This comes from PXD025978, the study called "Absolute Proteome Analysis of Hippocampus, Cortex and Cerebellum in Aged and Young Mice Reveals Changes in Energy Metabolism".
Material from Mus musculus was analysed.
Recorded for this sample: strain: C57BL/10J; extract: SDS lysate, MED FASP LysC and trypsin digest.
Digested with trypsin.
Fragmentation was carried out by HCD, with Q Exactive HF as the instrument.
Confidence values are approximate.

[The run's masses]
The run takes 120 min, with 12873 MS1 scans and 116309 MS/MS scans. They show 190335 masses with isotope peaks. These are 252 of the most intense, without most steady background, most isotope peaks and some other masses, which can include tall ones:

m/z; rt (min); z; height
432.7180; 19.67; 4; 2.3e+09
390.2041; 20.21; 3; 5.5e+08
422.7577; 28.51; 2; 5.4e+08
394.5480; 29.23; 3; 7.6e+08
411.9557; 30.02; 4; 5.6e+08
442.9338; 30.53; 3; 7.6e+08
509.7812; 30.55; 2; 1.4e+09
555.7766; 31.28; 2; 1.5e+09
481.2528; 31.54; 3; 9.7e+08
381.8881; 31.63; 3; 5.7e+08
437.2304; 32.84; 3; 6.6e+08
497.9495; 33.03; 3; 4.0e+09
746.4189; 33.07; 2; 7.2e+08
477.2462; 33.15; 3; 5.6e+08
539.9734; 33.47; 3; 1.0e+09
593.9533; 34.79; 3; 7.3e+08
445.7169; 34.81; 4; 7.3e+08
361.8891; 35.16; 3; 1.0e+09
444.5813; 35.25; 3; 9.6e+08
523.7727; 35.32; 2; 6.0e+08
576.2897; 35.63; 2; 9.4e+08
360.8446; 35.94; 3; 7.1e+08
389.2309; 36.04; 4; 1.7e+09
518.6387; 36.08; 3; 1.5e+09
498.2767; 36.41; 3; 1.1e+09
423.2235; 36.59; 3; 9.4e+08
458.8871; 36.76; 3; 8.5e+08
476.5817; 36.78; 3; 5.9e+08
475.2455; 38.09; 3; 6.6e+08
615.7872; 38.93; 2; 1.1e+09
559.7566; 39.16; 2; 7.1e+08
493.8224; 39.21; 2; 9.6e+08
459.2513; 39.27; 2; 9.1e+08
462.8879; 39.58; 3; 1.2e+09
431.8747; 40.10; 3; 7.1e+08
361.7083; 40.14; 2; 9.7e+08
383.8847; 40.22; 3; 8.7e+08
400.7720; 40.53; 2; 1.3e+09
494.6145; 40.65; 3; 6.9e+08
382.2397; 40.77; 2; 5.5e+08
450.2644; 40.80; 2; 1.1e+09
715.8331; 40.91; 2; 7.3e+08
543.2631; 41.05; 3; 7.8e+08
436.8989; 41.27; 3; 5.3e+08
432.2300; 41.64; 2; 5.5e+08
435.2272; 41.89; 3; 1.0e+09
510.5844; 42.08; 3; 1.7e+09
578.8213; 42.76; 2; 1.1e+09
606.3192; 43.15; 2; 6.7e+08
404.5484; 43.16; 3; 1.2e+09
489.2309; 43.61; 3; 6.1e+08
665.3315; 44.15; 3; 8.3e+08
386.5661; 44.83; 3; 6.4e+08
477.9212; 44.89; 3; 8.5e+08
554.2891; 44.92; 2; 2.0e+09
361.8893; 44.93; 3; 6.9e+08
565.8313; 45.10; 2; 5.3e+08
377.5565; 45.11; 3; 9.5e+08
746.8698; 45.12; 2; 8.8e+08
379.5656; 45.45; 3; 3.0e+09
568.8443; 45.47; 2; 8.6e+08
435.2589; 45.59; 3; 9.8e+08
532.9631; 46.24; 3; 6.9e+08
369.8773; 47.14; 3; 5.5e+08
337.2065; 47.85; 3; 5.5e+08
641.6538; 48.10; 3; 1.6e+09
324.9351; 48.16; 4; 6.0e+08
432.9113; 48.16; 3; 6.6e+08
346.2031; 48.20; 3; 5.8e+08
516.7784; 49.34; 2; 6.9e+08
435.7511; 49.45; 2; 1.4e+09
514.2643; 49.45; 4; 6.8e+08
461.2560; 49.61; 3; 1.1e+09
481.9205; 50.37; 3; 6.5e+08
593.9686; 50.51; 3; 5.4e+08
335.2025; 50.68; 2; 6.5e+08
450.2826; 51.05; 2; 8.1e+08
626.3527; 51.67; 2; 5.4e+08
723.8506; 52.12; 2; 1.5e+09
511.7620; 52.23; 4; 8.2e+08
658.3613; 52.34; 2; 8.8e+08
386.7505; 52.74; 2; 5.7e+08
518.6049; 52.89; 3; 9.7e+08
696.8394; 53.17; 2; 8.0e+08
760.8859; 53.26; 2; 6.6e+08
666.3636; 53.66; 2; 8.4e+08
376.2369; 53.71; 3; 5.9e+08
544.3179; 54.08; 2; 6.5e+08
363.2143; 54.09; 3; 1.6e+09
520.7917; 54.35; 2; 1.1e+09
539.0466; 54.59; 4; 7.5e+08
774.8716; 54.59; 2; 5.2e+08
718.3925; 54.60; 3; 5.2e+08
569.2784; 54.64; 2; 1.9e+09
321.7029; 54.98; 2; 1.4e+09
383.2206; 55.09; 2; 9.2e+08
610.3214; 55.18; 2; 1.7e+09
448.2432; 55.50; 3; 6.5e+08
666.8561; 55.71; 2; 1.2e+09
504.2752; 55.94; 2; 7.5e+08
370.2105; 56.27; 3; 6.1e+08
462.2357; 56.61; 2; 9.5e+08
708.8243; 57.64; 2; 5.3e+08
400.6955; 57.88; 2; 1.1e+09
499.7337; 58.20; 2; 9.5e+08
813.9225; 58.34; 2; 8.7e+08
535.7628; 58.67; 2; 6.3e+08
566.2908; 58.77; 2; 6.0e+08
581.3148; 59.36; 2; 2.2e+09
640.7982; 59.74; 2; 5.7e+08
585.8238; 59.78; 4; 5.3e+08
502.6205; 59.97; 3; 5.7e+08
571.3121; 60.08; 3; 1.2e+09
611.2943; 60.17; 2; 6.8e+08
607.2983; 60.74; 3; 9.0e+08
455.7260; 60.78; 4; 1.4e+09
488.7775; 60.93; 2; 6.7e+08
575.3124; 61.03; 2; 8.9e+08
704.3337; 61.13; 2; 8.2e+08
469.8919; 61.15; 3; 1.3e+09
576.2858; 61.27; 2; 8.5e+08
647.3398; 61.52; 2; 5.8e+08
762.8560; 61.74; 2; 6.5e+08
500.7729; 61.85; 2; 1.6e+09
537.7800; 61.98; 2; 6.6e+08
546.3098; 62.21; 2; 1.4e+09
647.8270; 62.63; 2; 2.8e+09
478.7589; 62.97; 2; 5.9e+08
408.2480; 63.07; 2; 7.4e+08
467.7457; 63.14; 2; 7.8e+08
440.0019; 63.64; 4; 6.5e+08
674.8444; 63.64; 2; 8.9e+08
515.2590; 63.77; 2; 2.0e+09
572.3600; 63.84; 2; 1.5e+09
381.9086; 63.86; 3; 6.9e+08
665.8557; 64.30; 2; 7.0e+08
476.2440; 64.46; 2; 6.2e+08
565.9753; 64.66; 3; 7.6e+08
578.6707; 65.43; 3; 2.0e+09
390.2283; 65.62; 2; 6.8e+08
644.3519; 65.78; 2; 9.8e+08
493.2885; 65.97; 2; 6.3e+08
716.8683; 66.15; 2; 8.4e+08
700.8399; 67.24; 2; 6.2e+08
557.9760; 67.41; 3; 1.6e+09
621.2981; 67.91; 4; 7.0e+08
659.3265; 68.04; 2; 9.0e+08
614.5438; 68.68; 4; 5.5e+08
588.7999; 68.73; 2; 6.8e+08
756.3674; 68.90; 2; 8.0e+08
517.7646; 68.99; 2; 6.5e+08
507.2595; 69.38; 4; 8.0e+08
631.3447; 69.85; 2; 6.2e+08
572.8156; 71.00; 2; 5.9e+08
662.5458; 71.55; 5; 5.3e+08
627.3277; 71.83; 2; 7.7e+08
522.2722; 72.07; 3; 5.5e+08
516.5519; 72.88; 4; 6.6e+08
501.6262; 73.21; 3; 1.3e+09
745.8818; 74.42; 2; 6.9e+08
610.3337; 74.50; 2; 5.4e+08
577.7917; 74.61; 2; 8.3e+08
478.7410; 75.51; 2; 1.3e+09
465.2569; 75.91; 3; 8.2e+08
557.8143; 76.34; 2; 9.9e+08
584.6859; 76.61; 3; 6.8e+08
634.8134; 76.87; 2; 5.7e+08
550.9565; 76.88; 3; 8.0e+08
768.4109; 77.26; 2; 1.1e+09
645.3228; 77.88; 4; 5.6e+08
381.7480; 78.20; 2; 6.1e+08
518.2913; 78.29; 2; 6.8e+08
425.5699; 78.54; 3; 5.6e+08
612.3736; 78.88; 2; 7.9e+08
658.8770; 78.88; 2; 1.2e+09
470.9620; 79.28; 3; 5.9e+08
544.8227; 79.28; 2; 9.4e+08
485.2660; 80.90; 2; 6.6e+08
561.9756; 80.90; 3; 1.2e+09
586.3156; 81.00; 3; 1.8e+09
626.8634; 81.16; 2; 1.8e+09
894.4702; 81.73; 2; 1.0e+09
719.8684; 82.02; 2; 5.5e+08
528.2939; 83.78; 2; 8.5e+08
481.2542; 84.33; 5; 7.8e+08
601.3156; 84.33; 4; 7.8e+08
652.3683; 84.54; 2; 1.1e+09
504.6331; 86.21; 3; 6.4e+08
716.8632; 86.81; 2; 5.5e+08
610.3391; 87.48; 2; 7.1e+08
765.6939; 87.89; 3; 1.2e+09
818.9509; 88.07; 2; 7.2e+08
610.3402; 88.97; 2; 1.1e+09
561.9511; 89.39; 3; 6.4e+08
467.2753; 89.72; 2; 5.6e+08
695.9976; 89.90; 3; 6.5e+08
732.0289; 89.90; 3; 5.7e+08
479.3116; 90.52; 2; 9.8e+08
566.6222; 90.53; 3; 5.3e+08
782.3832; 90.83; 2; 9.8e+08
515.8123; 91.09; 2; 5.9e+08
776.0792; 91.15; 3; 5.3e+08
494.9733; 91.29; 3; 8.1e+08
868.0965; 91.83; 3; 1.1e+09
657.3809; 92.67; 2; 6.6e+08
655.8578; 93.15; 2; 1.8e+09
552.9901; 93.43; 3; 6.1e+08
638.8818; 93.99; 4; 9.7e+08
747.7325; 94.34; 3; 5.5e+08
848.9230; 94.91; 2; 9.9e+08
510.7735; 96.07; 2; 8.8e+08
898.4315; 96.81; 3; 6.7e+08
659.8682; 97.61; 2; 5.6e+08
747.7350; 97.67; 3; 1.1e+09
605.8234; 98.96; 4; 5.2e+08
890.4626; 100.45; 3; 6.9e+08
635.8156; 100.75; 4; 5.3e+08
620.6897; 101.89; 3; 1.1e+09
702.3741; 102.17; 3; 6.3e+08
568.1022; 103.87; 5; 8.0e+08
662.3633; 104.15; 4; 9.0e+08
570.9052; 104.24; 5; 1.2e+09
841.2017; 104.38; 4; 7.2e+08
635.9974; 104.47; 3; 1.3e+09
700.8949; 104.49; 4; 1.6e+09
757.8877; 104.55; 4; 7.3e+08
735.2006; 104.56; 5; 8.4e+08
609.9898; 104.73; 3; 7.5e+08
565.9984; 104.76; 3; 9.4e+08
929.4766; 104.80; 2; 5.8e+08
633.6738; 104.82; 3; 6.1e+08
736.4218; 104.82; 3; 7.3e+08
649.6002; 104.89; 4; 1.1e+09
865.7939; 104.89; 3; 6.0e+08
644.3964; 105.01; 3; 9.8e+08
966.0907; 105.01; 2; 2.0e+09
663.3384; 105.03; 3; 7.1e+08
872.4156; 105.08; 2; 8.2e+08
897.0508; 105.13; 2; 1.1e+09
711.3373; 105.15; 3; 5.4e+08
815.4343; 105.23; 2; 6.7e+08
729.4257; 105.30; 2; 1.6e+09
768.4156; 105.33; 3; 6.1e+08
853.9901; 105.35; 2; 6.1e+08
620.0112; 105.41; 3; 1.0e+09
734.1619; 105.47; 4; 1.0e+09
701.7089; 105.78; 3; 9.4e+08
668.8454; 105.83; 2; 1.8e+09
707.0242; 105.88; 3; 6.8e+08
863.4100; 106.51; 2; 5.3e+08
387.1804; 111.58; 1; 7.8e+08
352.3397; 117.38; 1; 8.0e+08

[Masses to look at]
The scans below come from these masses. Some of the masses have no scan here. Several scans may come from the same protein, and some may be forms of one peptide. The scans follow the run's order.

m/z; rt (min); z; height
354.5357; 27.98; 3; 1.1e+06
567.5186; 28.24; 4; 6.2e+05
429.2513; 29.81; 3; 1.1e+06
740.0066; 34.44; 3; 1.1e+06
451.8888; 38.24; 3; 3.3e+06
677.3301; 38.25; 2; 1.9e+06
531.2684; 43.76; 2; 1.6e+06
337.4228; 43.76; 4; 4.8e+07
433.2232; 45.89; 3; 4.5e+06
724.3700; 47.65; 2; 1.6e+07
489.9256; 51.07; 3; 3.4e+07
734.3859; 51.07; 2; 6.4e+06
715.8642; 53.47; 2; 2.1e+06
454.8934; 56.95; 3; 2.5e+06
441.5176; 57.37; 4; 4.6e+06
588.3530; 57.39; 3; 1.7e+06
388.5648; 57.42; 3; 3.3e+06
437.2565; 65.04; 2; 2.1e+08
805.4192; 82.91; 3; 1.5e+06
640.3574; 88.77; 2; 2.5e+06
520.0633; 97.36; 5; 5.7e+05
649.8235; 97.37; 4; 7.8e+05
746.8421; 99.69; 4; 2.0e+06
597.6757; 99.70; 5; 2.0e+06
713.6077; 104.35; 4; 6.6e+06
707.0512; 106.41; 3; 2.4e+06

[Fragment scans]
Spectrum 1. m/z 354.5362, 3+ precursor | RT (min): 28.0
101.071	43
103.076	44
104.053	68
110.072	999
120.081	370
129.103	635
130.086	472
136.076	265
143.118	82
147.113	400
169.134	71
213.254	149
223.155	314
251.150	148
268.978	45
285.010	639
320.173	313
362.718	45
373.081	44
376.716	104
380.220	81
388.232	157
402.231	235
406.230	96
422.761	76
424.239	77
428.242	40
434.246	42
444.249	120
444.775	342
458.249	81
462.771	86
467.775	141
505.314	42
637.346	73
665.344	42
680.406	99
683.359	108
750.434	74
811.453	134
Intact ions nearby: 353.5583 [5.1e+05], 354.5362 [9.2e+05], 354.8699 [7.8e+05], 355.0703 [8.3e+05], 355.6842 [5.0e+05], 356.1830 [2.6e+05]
Matches:
* HIMTRLYK (0.99)
Protein: Rab5 GDP/GTP exchange factor (Rabgef1, Q9JM13)
Marked peaks: imm(M) 104.05, imm(H) 110.07, y1-H2O 129.10, y1-NH3 130.09, imm(Y) 136.08, y1 147.11, a2 223.16, b2 251.15, b5++ 320.17, b6++ 376.72, y6++ 406.23, b7++ 458.25, y7++ 462.77, y5 680.41, y6 811.45

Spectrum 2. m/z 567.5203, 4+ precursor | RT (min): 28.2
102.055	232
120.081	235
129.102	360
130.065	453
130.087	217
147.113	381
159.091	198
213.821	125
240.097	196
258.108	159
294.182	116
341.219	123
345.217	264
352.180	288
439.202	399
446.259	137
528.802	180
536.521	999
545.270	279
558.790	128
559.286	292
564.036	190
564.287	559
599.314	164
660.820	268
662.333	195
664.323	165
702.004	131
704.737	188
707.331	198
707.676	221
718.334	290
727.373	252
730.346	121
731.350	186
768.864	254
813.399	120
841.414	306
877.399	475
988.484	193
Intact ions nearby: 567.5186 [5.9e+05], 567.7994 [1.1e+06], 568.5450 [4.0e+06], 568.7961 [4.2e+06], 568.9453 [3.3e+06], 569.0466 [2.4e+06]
Matches:
* STREAWTDGRQSTESETPTK (0.90)
Protein: GRB2-associated-binding protein 1 (Gab1, Q9QYY0)
Marked peaks: imm(E) 102.06, y1-H2O 129.10, y1-NH3 130.09, y1 147.11, imm(W) 159.09, y3 345.22, y4 446.26, b5 545.27, y12++ 660.82, y6 662.33, y13++ 718.33, b13-NH3++ 730.35, b6 731.35, y14++ 768.86

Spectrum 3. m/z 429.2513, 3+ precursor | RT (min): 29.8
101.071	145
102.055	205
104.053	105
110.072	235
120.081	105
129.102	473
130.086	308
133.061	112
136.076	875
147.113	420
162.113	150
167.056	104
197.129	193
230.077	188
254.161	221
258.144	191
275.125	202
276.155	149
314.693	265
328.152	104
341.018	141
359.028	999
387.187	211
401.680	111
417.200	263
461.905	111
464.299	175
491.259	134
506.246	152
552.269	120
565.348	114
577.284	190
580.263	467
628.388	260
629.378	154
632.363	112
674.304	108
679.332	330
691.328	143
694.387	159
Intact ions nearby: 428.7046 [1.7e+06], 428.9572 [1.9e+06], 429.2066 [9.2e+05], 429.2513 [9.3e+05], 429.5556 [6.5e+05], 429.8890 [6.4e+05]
Matches:
* RPPLQEYVRK (0.99)
Protein: Regulator of nonsense transcripts 2 (Upf2, A2AT37)
Marked peaks: imm(Q) 101.07, imm(E) 102.06, y1-H2O 129.10, y1-NH3 130.09, imm(Y) 136.08, y1 147.11, b2 254.16, b4 464.30, y4 565.35, y5 694.39

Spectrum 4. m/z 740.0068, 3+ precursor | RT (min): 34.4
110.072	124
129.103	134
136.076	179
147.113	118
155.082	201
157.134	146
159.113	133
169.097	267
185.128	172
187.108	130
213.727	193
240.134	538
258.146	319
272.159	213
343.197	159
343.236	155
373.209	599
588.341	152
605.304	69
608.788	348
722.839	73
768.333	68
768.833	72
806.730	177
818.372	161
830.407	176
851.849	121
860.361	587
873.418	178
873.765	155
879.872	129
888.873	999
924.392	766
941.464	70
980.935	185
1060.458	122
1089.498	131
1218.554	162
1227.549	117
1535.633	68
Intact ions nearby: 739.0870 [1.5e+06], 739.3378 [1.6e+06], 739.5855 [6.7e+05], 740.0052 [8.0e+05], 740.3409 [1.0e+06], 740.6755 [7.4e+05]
Matches:
* VSALAGPSSDDENEEESKPEK (0.99)
Protein: E3 ubiquitin-protein ligase HECTD1 (Hectd1, Q69ZR2)
Marked peaks: y1-H2O 129.10, y1 147.11, internal GP 155.08, internal AL-CO 157.13, a2 159.11, b2-H2O 169.10, internal AL 185.13, b2 187.11, b3-H2O 240.13, b3 258.15, internal SAL 272.16, internal SALA 343.20, y3 373.21, y5 588.34, y13++ 768.33, y13++ isotope 768.83, y15-NH3++ 851.85, y15++ 860.36, y16-H2O++ 879.87, y16++ 888.87, y17++ 924.39, y18++ 980.94, y9 1089.50, y10 1218.55, y13 1535.63

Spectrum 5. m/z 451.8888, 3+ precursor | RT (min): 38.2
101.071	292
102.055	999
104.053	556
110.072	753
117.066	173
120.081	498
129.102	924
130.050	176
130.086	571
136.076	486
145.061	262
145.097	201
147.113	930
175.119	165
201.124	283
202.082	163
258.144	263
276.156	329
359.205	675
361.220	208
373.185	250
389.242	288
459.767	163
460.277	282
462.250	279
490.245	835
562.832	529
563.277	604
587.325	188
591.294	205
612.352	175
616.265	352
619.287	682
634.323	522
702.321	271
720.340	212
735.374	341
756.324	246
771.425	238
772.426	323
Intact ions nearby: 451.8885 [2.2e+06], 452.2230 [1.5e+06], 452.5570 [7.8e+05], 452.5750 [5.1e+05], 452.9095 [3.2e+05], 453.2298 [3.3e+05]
Matches:
* RTTMETACALEK (0.99)
Protein: F-box only protein 22 (Fbxo22, Q78JE5)
Marked peaks: imm(E) 102.06, imm(M) 104.05, y1-H2O 129.10, y1-NH3 130.09, y1 147.11, y2-H2O 258.14, y2 276.16, b3 359.21, y3 389.24, y4 460.28, a4 462.25, b4 490.25, a5 591.29, b5 619.29, y6 634.32, b6-H2O 702.32, b6 720.34, y7 735.37

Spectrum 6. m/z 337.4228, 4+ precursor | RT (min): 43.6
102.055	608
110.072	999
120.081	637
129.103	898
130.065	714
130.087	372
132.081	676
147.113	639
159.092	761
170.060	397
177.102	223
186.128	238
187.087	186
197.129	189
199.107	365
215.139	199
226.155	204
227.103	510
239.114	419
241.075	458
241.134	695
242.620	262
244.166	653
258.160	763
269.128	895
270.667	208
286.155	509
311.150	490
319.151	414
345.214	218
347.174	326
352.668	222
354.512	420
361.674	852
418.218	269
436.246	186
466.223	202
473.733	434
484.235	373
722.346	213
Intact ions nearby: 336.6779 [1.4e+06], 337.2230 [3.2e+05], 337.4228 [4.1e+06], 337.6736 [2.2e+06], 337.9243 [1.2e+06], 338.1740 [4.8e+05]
Matches:
* WVPEITHHCPK (0.99)
Protein: Cell division control protein 42 homolog (Cdc42, P60766)
Marked peaks: imm(E) 102.06, imm(H) 110.07, y1-H2O 129.10, y1-NH3 130.09, y1 147.11, imm(W) 159.09, internal VP 197.13, internal PE-CO 199.11, internal IT 215.14, y2-H2O 226.16, internal PE 227.10, internal TH 239.11, internal HC 241.08, y4++ 242.62, y2 244.17, a2 258.16, b2 286.16, y5++ 311.15, y3 347.17, y6-H2O++ 352.67, y9+++ 354.51, y6++ 361.67, y7++ 418.22, y4-H2O 466.22, y8-H2O++ 473.73, y4 484.24, y6 722.35

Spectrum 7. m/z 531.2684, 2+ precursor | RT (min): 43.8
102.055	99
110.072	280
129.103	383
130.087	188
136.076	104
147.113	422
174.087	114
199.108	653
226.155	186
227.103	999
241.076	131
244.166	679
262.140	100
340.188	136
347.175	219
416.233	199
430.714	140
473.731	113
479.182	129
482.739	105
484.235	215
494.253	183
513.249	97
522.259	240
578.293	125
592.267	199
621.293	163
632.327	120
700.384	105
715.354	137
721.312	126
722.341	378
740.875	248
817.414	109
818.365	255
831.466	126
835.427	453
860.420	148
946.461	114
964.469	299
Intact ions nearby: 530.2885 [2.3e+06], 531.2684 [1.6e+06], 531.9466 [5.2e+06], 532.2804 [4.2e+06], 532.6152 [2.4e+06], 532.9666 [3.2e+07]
Compared with scan 6, this peptide measures about 285.14 Da lighter. The peaks in common include scan 6's y1, y2, y3, y4 and y6.
Matches:
* PEITHHCPK (0.90)
Protein: Cell division control protein 42 homolog (Cdc42, P60766)
Marked peaks: imm(E) 102.06, imm(H) 110.07, y1-H2O 129.10, y1-NH3 130.09, y1 147.11, a2 199.11, y2-H2O 226.16, b2 227.10, internal HC 241.08, y2 244.17, b3 340.19, y3 347.18, y8-H2O++ 473.73, internal THHC 479.18, y8++ 482.74, y4 484.24, precursor-H2O++ 522.26, b5 578.29, y5 621.29, b6 715.35, y6 722.34, y7-H2O 817.41, b7 818.37, y7 835.43, y8-H2O 946.46, y8 964.47

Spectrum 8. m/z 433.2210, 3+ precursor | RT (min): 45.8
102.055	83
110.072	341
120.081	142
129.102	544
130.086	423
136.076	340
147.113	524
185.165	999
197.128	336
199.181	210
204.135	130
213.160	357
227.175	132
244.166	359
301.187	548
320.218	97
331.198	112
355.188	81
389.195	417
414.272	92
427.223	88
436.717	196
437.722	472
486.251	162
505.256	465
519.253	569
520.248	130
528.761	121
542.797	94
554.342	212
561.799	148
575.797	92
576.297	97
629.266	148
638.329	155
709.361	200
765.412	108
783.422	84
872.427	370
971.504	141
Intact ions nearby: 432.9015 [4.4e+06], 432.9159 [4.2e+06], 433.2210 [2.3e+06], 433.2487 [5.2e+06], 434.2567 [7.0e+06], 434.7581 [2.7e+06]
Matches:
* QLGSECLHVSPK (0.90)
Protein: Acyl-coenzyme A thioesterase 1 (Acot1, O55137)
Marked peaks: imm(E) 102.06, imm(H) 110.07, y1-H2O 129.10, y1-NH3 130.09, y1 147.11, y2 244.17, y3 331.20, precursor-H2O+++ 427.22, y10-NH3++ 520.25, y10++ 528.76, y11-H2O++ 576.30, y7-H2O 765.41, y7 783.42

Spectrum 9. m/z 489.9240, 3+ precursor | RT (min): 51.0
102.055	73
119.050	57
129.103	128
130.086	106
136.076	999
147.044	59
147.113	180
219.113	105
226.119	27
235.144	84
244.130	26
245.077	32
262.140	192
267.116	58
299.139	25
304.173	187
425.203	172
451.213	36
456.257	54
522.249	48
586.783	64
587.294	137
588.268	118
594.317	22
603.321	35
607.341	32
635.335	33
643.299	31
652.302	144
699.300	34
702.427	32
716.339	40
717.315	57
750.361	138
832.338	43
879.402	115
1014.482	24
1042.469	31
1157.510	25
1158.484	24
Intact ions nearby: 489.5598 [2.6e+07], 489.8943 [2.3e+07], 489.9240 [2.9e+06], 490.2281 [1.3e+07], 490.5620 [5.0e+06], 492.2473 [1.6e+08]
Matches:
* YVECSALTQRGLK (0.90)
Protein: a variant or close relative of Cell division control protein 42 homolog (Cdc42, P60766)
Marked peaks: imm(E) 102.06, y1-H2O 129.10, y1-NH3 130.09, imm(Y) 136.08, y1 147.11, a2 235.14, y11-H2O++ 594.32, y11++ 603.32, y6 702.43

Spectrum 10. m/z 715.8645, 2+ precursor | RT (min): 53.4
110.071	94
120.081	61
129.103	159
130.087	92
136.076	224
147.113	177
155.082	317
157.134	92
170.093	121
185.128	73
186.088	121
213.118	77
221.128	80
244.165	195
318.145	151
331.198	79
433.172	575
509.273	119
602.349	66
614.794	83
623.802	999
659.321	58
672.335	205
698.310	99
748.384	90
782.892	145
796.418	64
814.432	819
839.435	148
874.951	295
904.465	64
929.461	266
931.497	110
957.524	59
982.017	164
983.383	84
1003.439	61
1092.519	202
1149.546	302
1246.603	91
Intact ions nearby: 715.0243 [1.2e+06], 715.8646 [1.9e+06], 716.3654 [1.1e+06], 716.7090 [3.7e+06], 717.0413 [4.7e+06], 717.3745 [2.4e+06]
Matches:
* LAPGYDPDTVASPK (0.99)
Protein: E3 ubiquitin-protein ligase HECTD1 (Hectd1, Q69ZR2)
Marked peaks: y1-H2O 129.10, y1-NH3 130.09, imm(Y) 136.08, y1 147.11, internal PG 155.08, a2 157.13, b2 185.13, y2 244.17, internal PGY 318.15, y3 331.20, internal PGYD 433.17, y6 602.35, y12-H2O++ 614.79, y12++ 623.80, y13++ 659.32, y8-H2O 796.42, y8 814.43, y9 929.46, y10 1092.52, y11 1149.55, y12 1246.60

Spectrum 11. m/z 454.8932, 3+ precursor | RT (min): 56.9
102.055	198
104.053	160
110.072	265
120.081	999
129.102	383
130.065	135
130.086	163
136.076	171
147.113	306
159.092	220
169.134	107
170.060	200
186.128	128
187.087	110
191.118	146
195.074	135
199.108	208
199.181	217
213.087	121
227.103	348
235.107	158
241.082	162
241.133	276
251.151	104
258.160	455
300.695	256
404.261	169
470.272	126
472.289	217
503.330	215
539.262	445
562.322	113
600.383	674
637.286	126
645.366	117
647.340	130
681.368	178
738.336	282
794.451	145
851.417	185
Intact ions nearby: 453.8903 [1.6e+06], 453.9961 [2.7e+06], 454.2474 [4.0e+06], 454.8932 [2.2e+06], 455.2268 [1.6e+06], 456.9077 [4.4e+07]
Matches:
* WVPEITHH[+15.9949]CPK (0.25)
* WVPEITH[+15.9949]HCPK (0.25)
* WVPEITHHCP[+15.9949]K (0.25)
* another sequence or form (0.25)
Protein: Cell division control protein 42 homolog (Cdc42, P60766), if the peptide is right
Marked peaks (best match): imm(E) 102.06, imm(H) 110.07, y1-H2O 129.10, y1-NH3 130.09, y1 147.11, imm(W) 159.09, a2 258.16, y9++ 539.26, y5 637.29, y6 738.34, y7 851.42

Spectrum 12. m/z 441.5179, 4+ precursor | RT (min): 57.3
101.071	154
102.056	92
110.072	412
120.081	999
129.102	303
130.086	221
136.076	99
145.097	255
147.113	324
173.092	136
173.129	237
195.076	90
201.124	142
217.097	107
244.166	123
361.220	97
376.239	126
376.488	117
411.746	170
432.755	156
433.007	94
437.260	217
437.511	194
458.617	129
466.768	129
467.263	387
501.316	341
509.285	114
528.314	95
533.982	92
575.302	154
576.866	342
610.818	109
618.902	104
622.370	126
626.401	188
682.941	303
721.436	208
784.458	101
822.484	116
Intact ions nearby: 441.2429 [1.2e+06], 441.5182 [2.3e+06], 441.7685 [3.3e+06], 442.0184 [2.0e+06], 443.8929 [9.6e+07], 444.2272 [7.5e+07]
Matches:
* FNHLVPRLILQREK (0.90)
Protein: Protein farnesyltransferase subunit beta (Fntb, Q8K2I1)
Marked peaks: imm(Q) 101.07, imm(E) 102.06, imm(H) 110.07, imm(F) 120.08, y1-H2O 129.10, y1-NH3 130.09, y1 147.11, y12++++ 376.24, y12++++ isotope 376.49, precursor-NH3++++ 437.26, precursor-NH3++++ isotope 437.51, y12+++ 501.32, y9++ 576.87, y10++ 626.40, y11++ 682.94

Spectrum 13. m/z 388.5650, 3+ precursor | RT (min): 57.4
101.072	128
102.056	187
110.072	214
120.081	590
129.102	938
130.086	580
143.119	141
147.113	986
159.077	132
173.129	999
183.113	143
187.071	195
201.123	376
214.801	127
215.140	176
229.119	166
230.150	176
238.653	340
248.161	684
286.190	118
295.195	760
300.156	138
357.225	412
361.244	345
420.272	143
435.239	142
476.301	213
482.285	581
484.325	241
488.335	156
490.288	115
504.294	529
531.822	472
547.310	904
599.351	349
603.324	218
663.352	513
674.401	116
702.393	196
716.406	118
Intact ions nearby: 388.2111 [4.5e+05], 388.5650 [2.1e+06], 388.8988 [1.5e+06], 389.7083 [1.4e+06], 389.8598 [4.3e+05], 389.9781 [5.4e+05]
Matches:
* TVRFIGELTK (0.99)
Protein: Regulator of nonsense transcripts 2 (Upf2, A2AT37)
Marked peaks: imm(E) 102.06, imm(F) 120.08, y1-H2O 129.10, y1-NH3 130.09, y1 147.11, internal GE-CO 159.08, a2 173.13, b2-H2O 183.11, internal GE 187.07, b2 201.12, internal LT 215.14, y2-H2O 230.15, y2 248.16, internal IGE 300.16, b3 357.23, y3 361.24, a4 476.30, y8++ 482.29, y4 490.29, b4 504.29, y9++ 531.82, y5 547.31, b6 674.40

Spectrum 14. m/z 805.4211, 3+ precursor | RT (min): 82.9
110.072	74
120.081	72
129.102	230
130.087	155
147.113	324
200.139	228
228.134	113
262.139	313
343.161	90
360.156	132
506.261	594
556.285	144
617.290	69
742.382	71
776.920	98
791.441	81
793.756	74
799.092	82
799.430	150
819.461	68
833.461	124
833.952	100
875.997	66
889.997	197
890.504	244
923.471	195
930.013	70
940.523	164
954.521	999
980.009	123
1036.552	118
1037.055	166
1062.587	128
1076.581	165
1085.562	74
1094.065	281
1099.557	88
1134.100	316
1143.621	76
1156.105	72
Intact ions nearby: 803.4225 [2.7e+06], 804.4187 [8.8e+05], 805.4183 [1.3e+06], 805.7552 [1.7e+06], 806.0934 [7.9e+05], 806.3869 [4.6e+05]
Matches:
* NLDLLSQLNERQERIMNEAK (0.90)
Protein: Rab5 GDP/GTP exchange factor (Rabgef1, Q9JM13)
Marked peaks: y1-H2O 129.10, y1-NH3 130.09, y1 147.11, a2 200.14, b2 228.13, b3 343.16, y15++ 923.47, y16++ 980.01, y17++ 1036.55, y17++ isotope 1037.06, y18++ 1094.07

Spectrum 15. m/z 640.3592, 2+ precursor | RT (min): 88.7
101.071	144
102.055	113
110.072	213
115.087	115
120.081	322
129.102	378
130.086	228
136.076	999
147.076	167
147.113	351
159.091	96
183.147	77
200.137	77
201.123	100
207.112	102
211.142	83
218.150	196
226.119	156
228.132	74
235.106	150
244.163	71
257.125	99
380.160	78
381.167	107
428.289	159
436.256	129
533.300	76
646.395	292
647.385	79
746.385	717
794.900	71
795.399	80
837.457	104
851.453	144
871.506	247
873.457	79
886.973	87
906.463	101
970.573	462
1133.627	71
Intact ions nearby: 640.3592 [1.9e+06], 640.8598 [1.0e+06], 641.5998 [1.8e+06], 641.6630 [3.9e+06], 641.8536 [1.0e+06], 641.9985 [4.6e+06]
Matches:
* LPPPLQPQVYAG (0.90)
Protein: Rab5 GDP/GTP exchange factor (Rabgef1, Q9JM13)
Marked peaks: imm(Q) 101.07, imm(Y) 136.08, y2 147.08, a2 183.15, b2 211.14, internal PPLQ 436.26, b6 646.40, b8 871.51, b9 970.57, b10 1133.63

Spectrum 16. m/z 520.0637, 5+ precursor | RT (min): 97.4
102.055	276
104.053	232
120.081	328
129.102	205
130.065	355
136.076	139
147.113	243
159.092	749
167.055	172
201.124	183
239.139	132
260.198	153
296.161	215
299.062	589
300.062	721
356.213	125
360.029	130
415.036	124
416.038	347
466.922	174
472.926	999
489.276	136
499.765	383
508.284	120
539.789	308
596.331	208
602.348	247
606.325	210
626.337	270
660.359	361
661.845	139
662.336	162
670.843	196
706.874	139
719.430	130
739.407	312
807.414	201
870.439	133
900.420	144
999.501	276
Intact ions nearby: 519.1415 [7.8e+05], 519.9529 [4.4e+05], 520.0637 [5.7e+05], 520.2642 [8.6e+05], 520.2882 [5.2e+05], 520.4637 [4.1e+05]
Matches:
* VPRGESLMEWAENVMQIHADRK (0.90)
Protein: E3 ubiquitin-protein ligase HECTD1 (Hectd1, Q69ZR2)
Marked peaks: imm(E) 102.06, imm(M) 104.05, y1-H2O 129.10, y1 147.11, imm(W) 159.09, y4 489.28, y8++ 499.77, y10++ 606.33, b6 626.34, y11-H2O++ 661.85, y11-NH3++ 662.34, y11++ 670.84, b7 739.41, b8 870.44, b9 999.50

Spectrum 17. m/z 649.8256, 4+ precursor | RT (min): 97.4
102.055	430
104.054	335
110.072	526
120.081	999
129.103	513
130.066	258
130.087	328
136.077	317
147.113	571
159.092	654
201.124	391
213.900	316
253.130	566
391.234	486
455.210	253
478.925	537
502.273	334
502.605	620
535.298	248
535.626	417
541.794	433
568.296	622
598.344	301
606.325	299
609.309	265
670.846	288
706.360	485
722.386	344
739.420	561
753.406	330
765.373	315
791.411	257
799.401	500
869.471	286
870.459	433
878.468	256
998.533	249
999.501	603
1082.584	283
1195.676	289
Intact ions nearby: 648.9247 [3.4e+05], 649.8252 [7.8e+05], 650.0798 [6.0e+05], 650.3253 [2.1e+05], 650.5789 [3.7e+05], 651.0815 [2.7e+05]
Same neutral mass as scan 16, at another charge and at about the same time. Recurring here: scan 16's b7, b8, b9, y1, y10++ and y11++.
Matches:
* VPRGESLMEWAENVMQIHADRK (0.90)
Protein: E3 ubiquitin-protein ligase HECTD1 (Hectd1, Q69ZR2)
Marked peaks: imm(E) 102.06, imm(M) 104.05, imm(H) 110.07, y1-H2O 129.10, y1-NH3 130.09, y1 147.11, imm(W) 159.09, internal SL 201.12, y10++ 606.33, b6-NH3 609.31, y11++ 670.85, y12++ 706.36, b7-NH3 722.39, b7 739.42, b20+++ 765.37, y13++ 799.40, b8 870.46, y8 998.53, b9 999.50

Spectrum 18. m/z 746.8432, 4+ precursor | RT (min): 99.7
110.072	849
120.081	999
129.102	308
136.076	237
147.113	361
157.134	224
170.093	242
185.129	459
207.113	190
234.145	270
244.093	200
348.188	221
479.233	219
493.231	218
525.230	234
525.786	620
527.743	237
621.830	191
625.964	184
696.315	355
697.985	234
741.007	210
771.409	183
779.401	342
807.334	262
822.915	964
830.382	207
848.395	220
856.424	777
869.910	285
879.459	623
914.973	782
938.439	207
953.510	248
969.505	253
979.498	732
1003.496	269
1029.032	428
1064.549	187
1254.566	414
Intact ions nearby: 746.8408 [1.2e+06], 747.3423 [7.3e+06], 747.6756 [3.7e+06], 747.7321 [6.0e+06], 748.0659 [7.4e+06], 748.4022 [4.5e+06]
Matches:
* NMETMHMEYFEEAVNYLRSHPEVK (0.60)
* another sequence or form (0.40)
Protein: Acyl-coenzyme A thioesterase 1 (Acot1, O55137), if the peptide is right
Marked peaks: imm(H) 110.07, imm(F) 120.08, y1-H2O 129.10, imm(Y) 136.08, y1 147.11, y10++ 621.83, y13++ 771.41

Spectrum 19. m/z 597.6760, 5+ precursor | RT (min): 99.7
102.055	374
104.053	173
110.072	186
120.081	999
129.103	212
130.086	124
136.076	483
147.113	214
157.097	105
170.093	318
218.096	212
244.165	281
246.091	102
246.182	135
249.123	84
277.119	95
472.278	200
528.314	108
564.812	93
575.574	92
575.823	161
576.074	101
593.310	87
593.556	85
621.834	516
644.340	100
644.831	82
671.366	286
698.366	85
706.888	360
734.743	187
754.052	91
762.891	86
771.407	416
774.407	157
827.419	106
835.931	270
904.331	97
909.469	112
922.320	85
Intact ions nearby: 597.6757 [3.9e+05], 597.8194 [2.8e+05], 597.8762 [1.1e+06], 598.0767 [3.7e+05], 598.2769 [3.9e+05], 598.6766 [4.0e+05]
Matches:
* NMETMHMEYFEEAVNYLRSHPEVK (0.90)
Protein: Acyl-coenzyme A thioesterase 1 (Acot1, O55137)
Marked peaks: imm(E) 102.06, imm(M) 104.05, imm(H) 110.07, imm(F) 120.08, y1-H2O 129.10, y1-NH3 130.09, imm(Y) 136.08, y1 147.11, a2 218.10, b2 246.09, y2 246.18, internal FE-CO 249.12, internal FE 277.12, y4 472.28, y9++ 564.81, y10++ 621.83, y11++ 671.37, y12++ 706.89, y13-NH3++ 762.89, y13++ 771.41, y14-NH3++ 827.42, y14++ 835.93, y15++ 909.47

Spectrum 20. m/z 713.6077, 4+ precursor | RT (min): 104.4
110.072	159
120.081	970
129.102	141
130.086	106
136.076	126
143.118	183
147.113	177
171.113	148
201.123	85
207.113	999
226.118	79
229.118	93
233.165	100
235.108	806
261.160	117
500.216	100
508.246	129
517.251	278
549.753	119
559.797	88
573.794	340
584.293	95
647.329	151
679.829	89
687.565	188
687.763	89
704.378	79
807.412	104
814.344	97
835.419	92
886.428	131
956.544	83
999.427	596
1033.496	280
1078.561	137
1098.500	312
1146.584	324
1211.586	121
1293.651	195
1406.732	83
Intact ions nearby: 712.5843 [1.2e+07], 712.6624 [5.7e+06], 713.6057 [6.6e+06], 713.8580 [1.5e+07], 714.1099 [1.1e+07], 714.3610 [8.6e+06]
Matches:
* SFIPVERSDTTFLFLVGQDDHNWK (0.90)
Protein: Acyl-coenzyme A thioesterase 1 (Acot1, O55137) (or a close relative)
Marked peaks: imm(H) 110.07, imm(F) 120.08, y1-H2O 129.10, y1-NH3 130.09, y1 147.11, internal VE-CO 201.12, a2 207.11, internal VE 229.12, internal FI-CO 233.17, b2 235.11, internal FI 261.16, y8++ 500.22, y9++ 549.75, y4 584.29, y11++ 679.83, y6 814.34, y21+++ 835.42, y8 999.43, y9 1098.50, y10 1211.59

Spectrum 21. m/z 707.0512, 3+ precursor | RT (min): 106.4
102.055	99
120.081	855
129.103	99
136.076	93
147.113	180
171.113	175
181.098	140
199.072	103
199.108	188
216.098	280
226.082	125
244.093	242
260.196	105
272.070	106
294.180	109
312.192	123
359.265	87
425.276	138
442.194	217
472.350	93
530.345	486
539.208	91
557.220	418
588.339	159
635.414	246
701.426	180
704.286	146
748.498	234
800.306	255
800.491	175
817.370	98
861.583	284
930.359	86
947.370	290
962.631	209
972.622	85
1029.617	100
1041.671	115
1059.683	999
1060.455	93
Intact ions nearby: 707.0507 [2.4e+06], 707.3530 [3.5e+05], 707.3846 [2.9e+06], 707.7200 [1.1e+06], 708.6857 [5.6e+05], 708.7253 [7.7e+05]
Matches:
* NEPASADDFLPTLIYIVLK (0.99)
Protein: Rab5 GDP/GTP exchange factor (Rabgef1, Q9JM13)
Marked peaks: imm(E) 102.06, imm(F) 120.08, y1-H2O 129.10, imm(Y) 136.08, y1 147.11, internal PT-CO 171.11, internal PT-H2O 181.10, internal PT 199.11, a2 216.10, b2-H2O 226.08, b2 244.09, y2 260.20, internal LPT-H2O 294.18, internal LPT 312.19, y3 359.27, internal LPTL 425.28, internal PASAD 442.19, y4 472.35, y9++ 530.35, internal PASADD 557.22, internal PTLIY 588.34, y5 635.41, internal PTLIYI 701.43, y6 748.50, b8 800.31, y7 861.58, b9 947.37, y8 962.63, y9-H2O 1041.67, y9 1059.68, b10 1060.46

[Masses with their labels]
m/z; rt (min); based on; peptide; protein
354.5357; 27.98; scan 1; HIMTRLYK; Rabgef1
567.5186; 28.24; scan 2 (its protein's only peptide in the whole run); STREAWTDGRQSTESETPTK; Gab1 (rests on one peptide)
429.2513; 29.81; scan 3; RPPLQEYVRK; Upf2
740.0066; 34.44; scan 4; VSALAGPSSDDENEEESKPEK; Hectd1
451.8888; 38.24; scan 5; RTTMETACALEK; Fbxo22
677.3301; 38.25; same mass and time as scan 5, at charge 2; RTTMETACALEK; Fbxo22
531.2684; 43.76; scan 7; PEITHHCPK; Cdc42
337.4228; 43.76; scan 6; WVPEITHHCPK; Cdc42
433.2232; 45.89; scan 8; QLGSECLHVSPK; Acot1
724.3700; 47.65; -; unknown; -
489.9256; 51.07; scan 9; YVECSALTQRGLK; a variant or close relative of Cdc42
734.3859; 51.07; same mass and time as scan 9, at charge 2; YVECSALTQRGLK; a variant or close relative of Cdc42
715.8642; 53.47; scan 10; LAPGYDPDTVASPK; Hectd1
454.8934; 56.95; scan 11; WVPEITHH[+15.9949]CPK (only a guess); Cdc42, if the peptide is right
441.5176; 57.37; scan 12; FNHLVPRLILQREK; Fntb
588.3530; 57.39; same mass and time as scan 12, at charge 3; FNHLVPRLILQREK; Fntb
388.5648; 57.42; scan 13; TVRFIGELTK; Upf2
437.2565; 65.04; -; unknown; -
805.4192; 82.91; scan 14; NLDLLSQLNERQERIMNEAK; Rabgef1
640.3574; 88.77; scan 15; LPPPLQPQVYAG; Rabgef1
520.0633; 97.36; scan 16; VPRGESLMEWAENVMQIHADRK; Hectd1
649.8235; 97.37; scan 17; VPRGESLMEWAENVMQIHADRK; Hectd1
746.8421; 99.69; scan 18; NMETMHMEYFEEAVNYLRSHPEVK (uncertain); Acot1, if the peptide is right
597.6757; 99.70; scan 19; NMETMHMEYFEEAVNYLRSHPEVK; Acot1
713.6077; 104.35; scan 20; SFIPVERSDTTFLFLVGQDDHNWK; Acot1 (or a close relative)
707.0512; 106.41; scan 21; NEPASADDFLPTLIYIVLK; Rabgef1

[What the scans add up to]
- Scans 1, 14, 15 and 21: 4 peptides of Rab5 GDP/GTP exchange factor (Rabgef1, Q9JM13). These scans cover residues 214-221, 307-325, 413-432 and 480-491 of its 491 residues.
- Scans 3 and 13: 2 peptides of Regulator of nonsense transcripts 2 (Upf2, A2AT37). These scans cover residues 664-673 and 766-775 of its 1269 residues.
- Scans 4, 10, 16 and 17: 3 peptides of E3 ubiquitin-protein ligase HECTD1 (Hectd1, Q69ZR2). These scans cover residues 625-645, 1339-1352 and 2140-2161 of its 2618 residues.
- Scans 6, 7 and 9: 3 peptides of Cell division control protein 42 homolog (Cdc42, P60766) or of its close relatives. Scan 11 may belong here too.
- Scans 8, 19 and 20: 3 peptides of Acyl-coenzyme A thioesterase 1 (Acot1, O55137). These scans cover residues 199-222, 305-328 and 407-418 of its 419 residues. 1 of the peptides could also come from a close relative. Scan 18 may belong here too.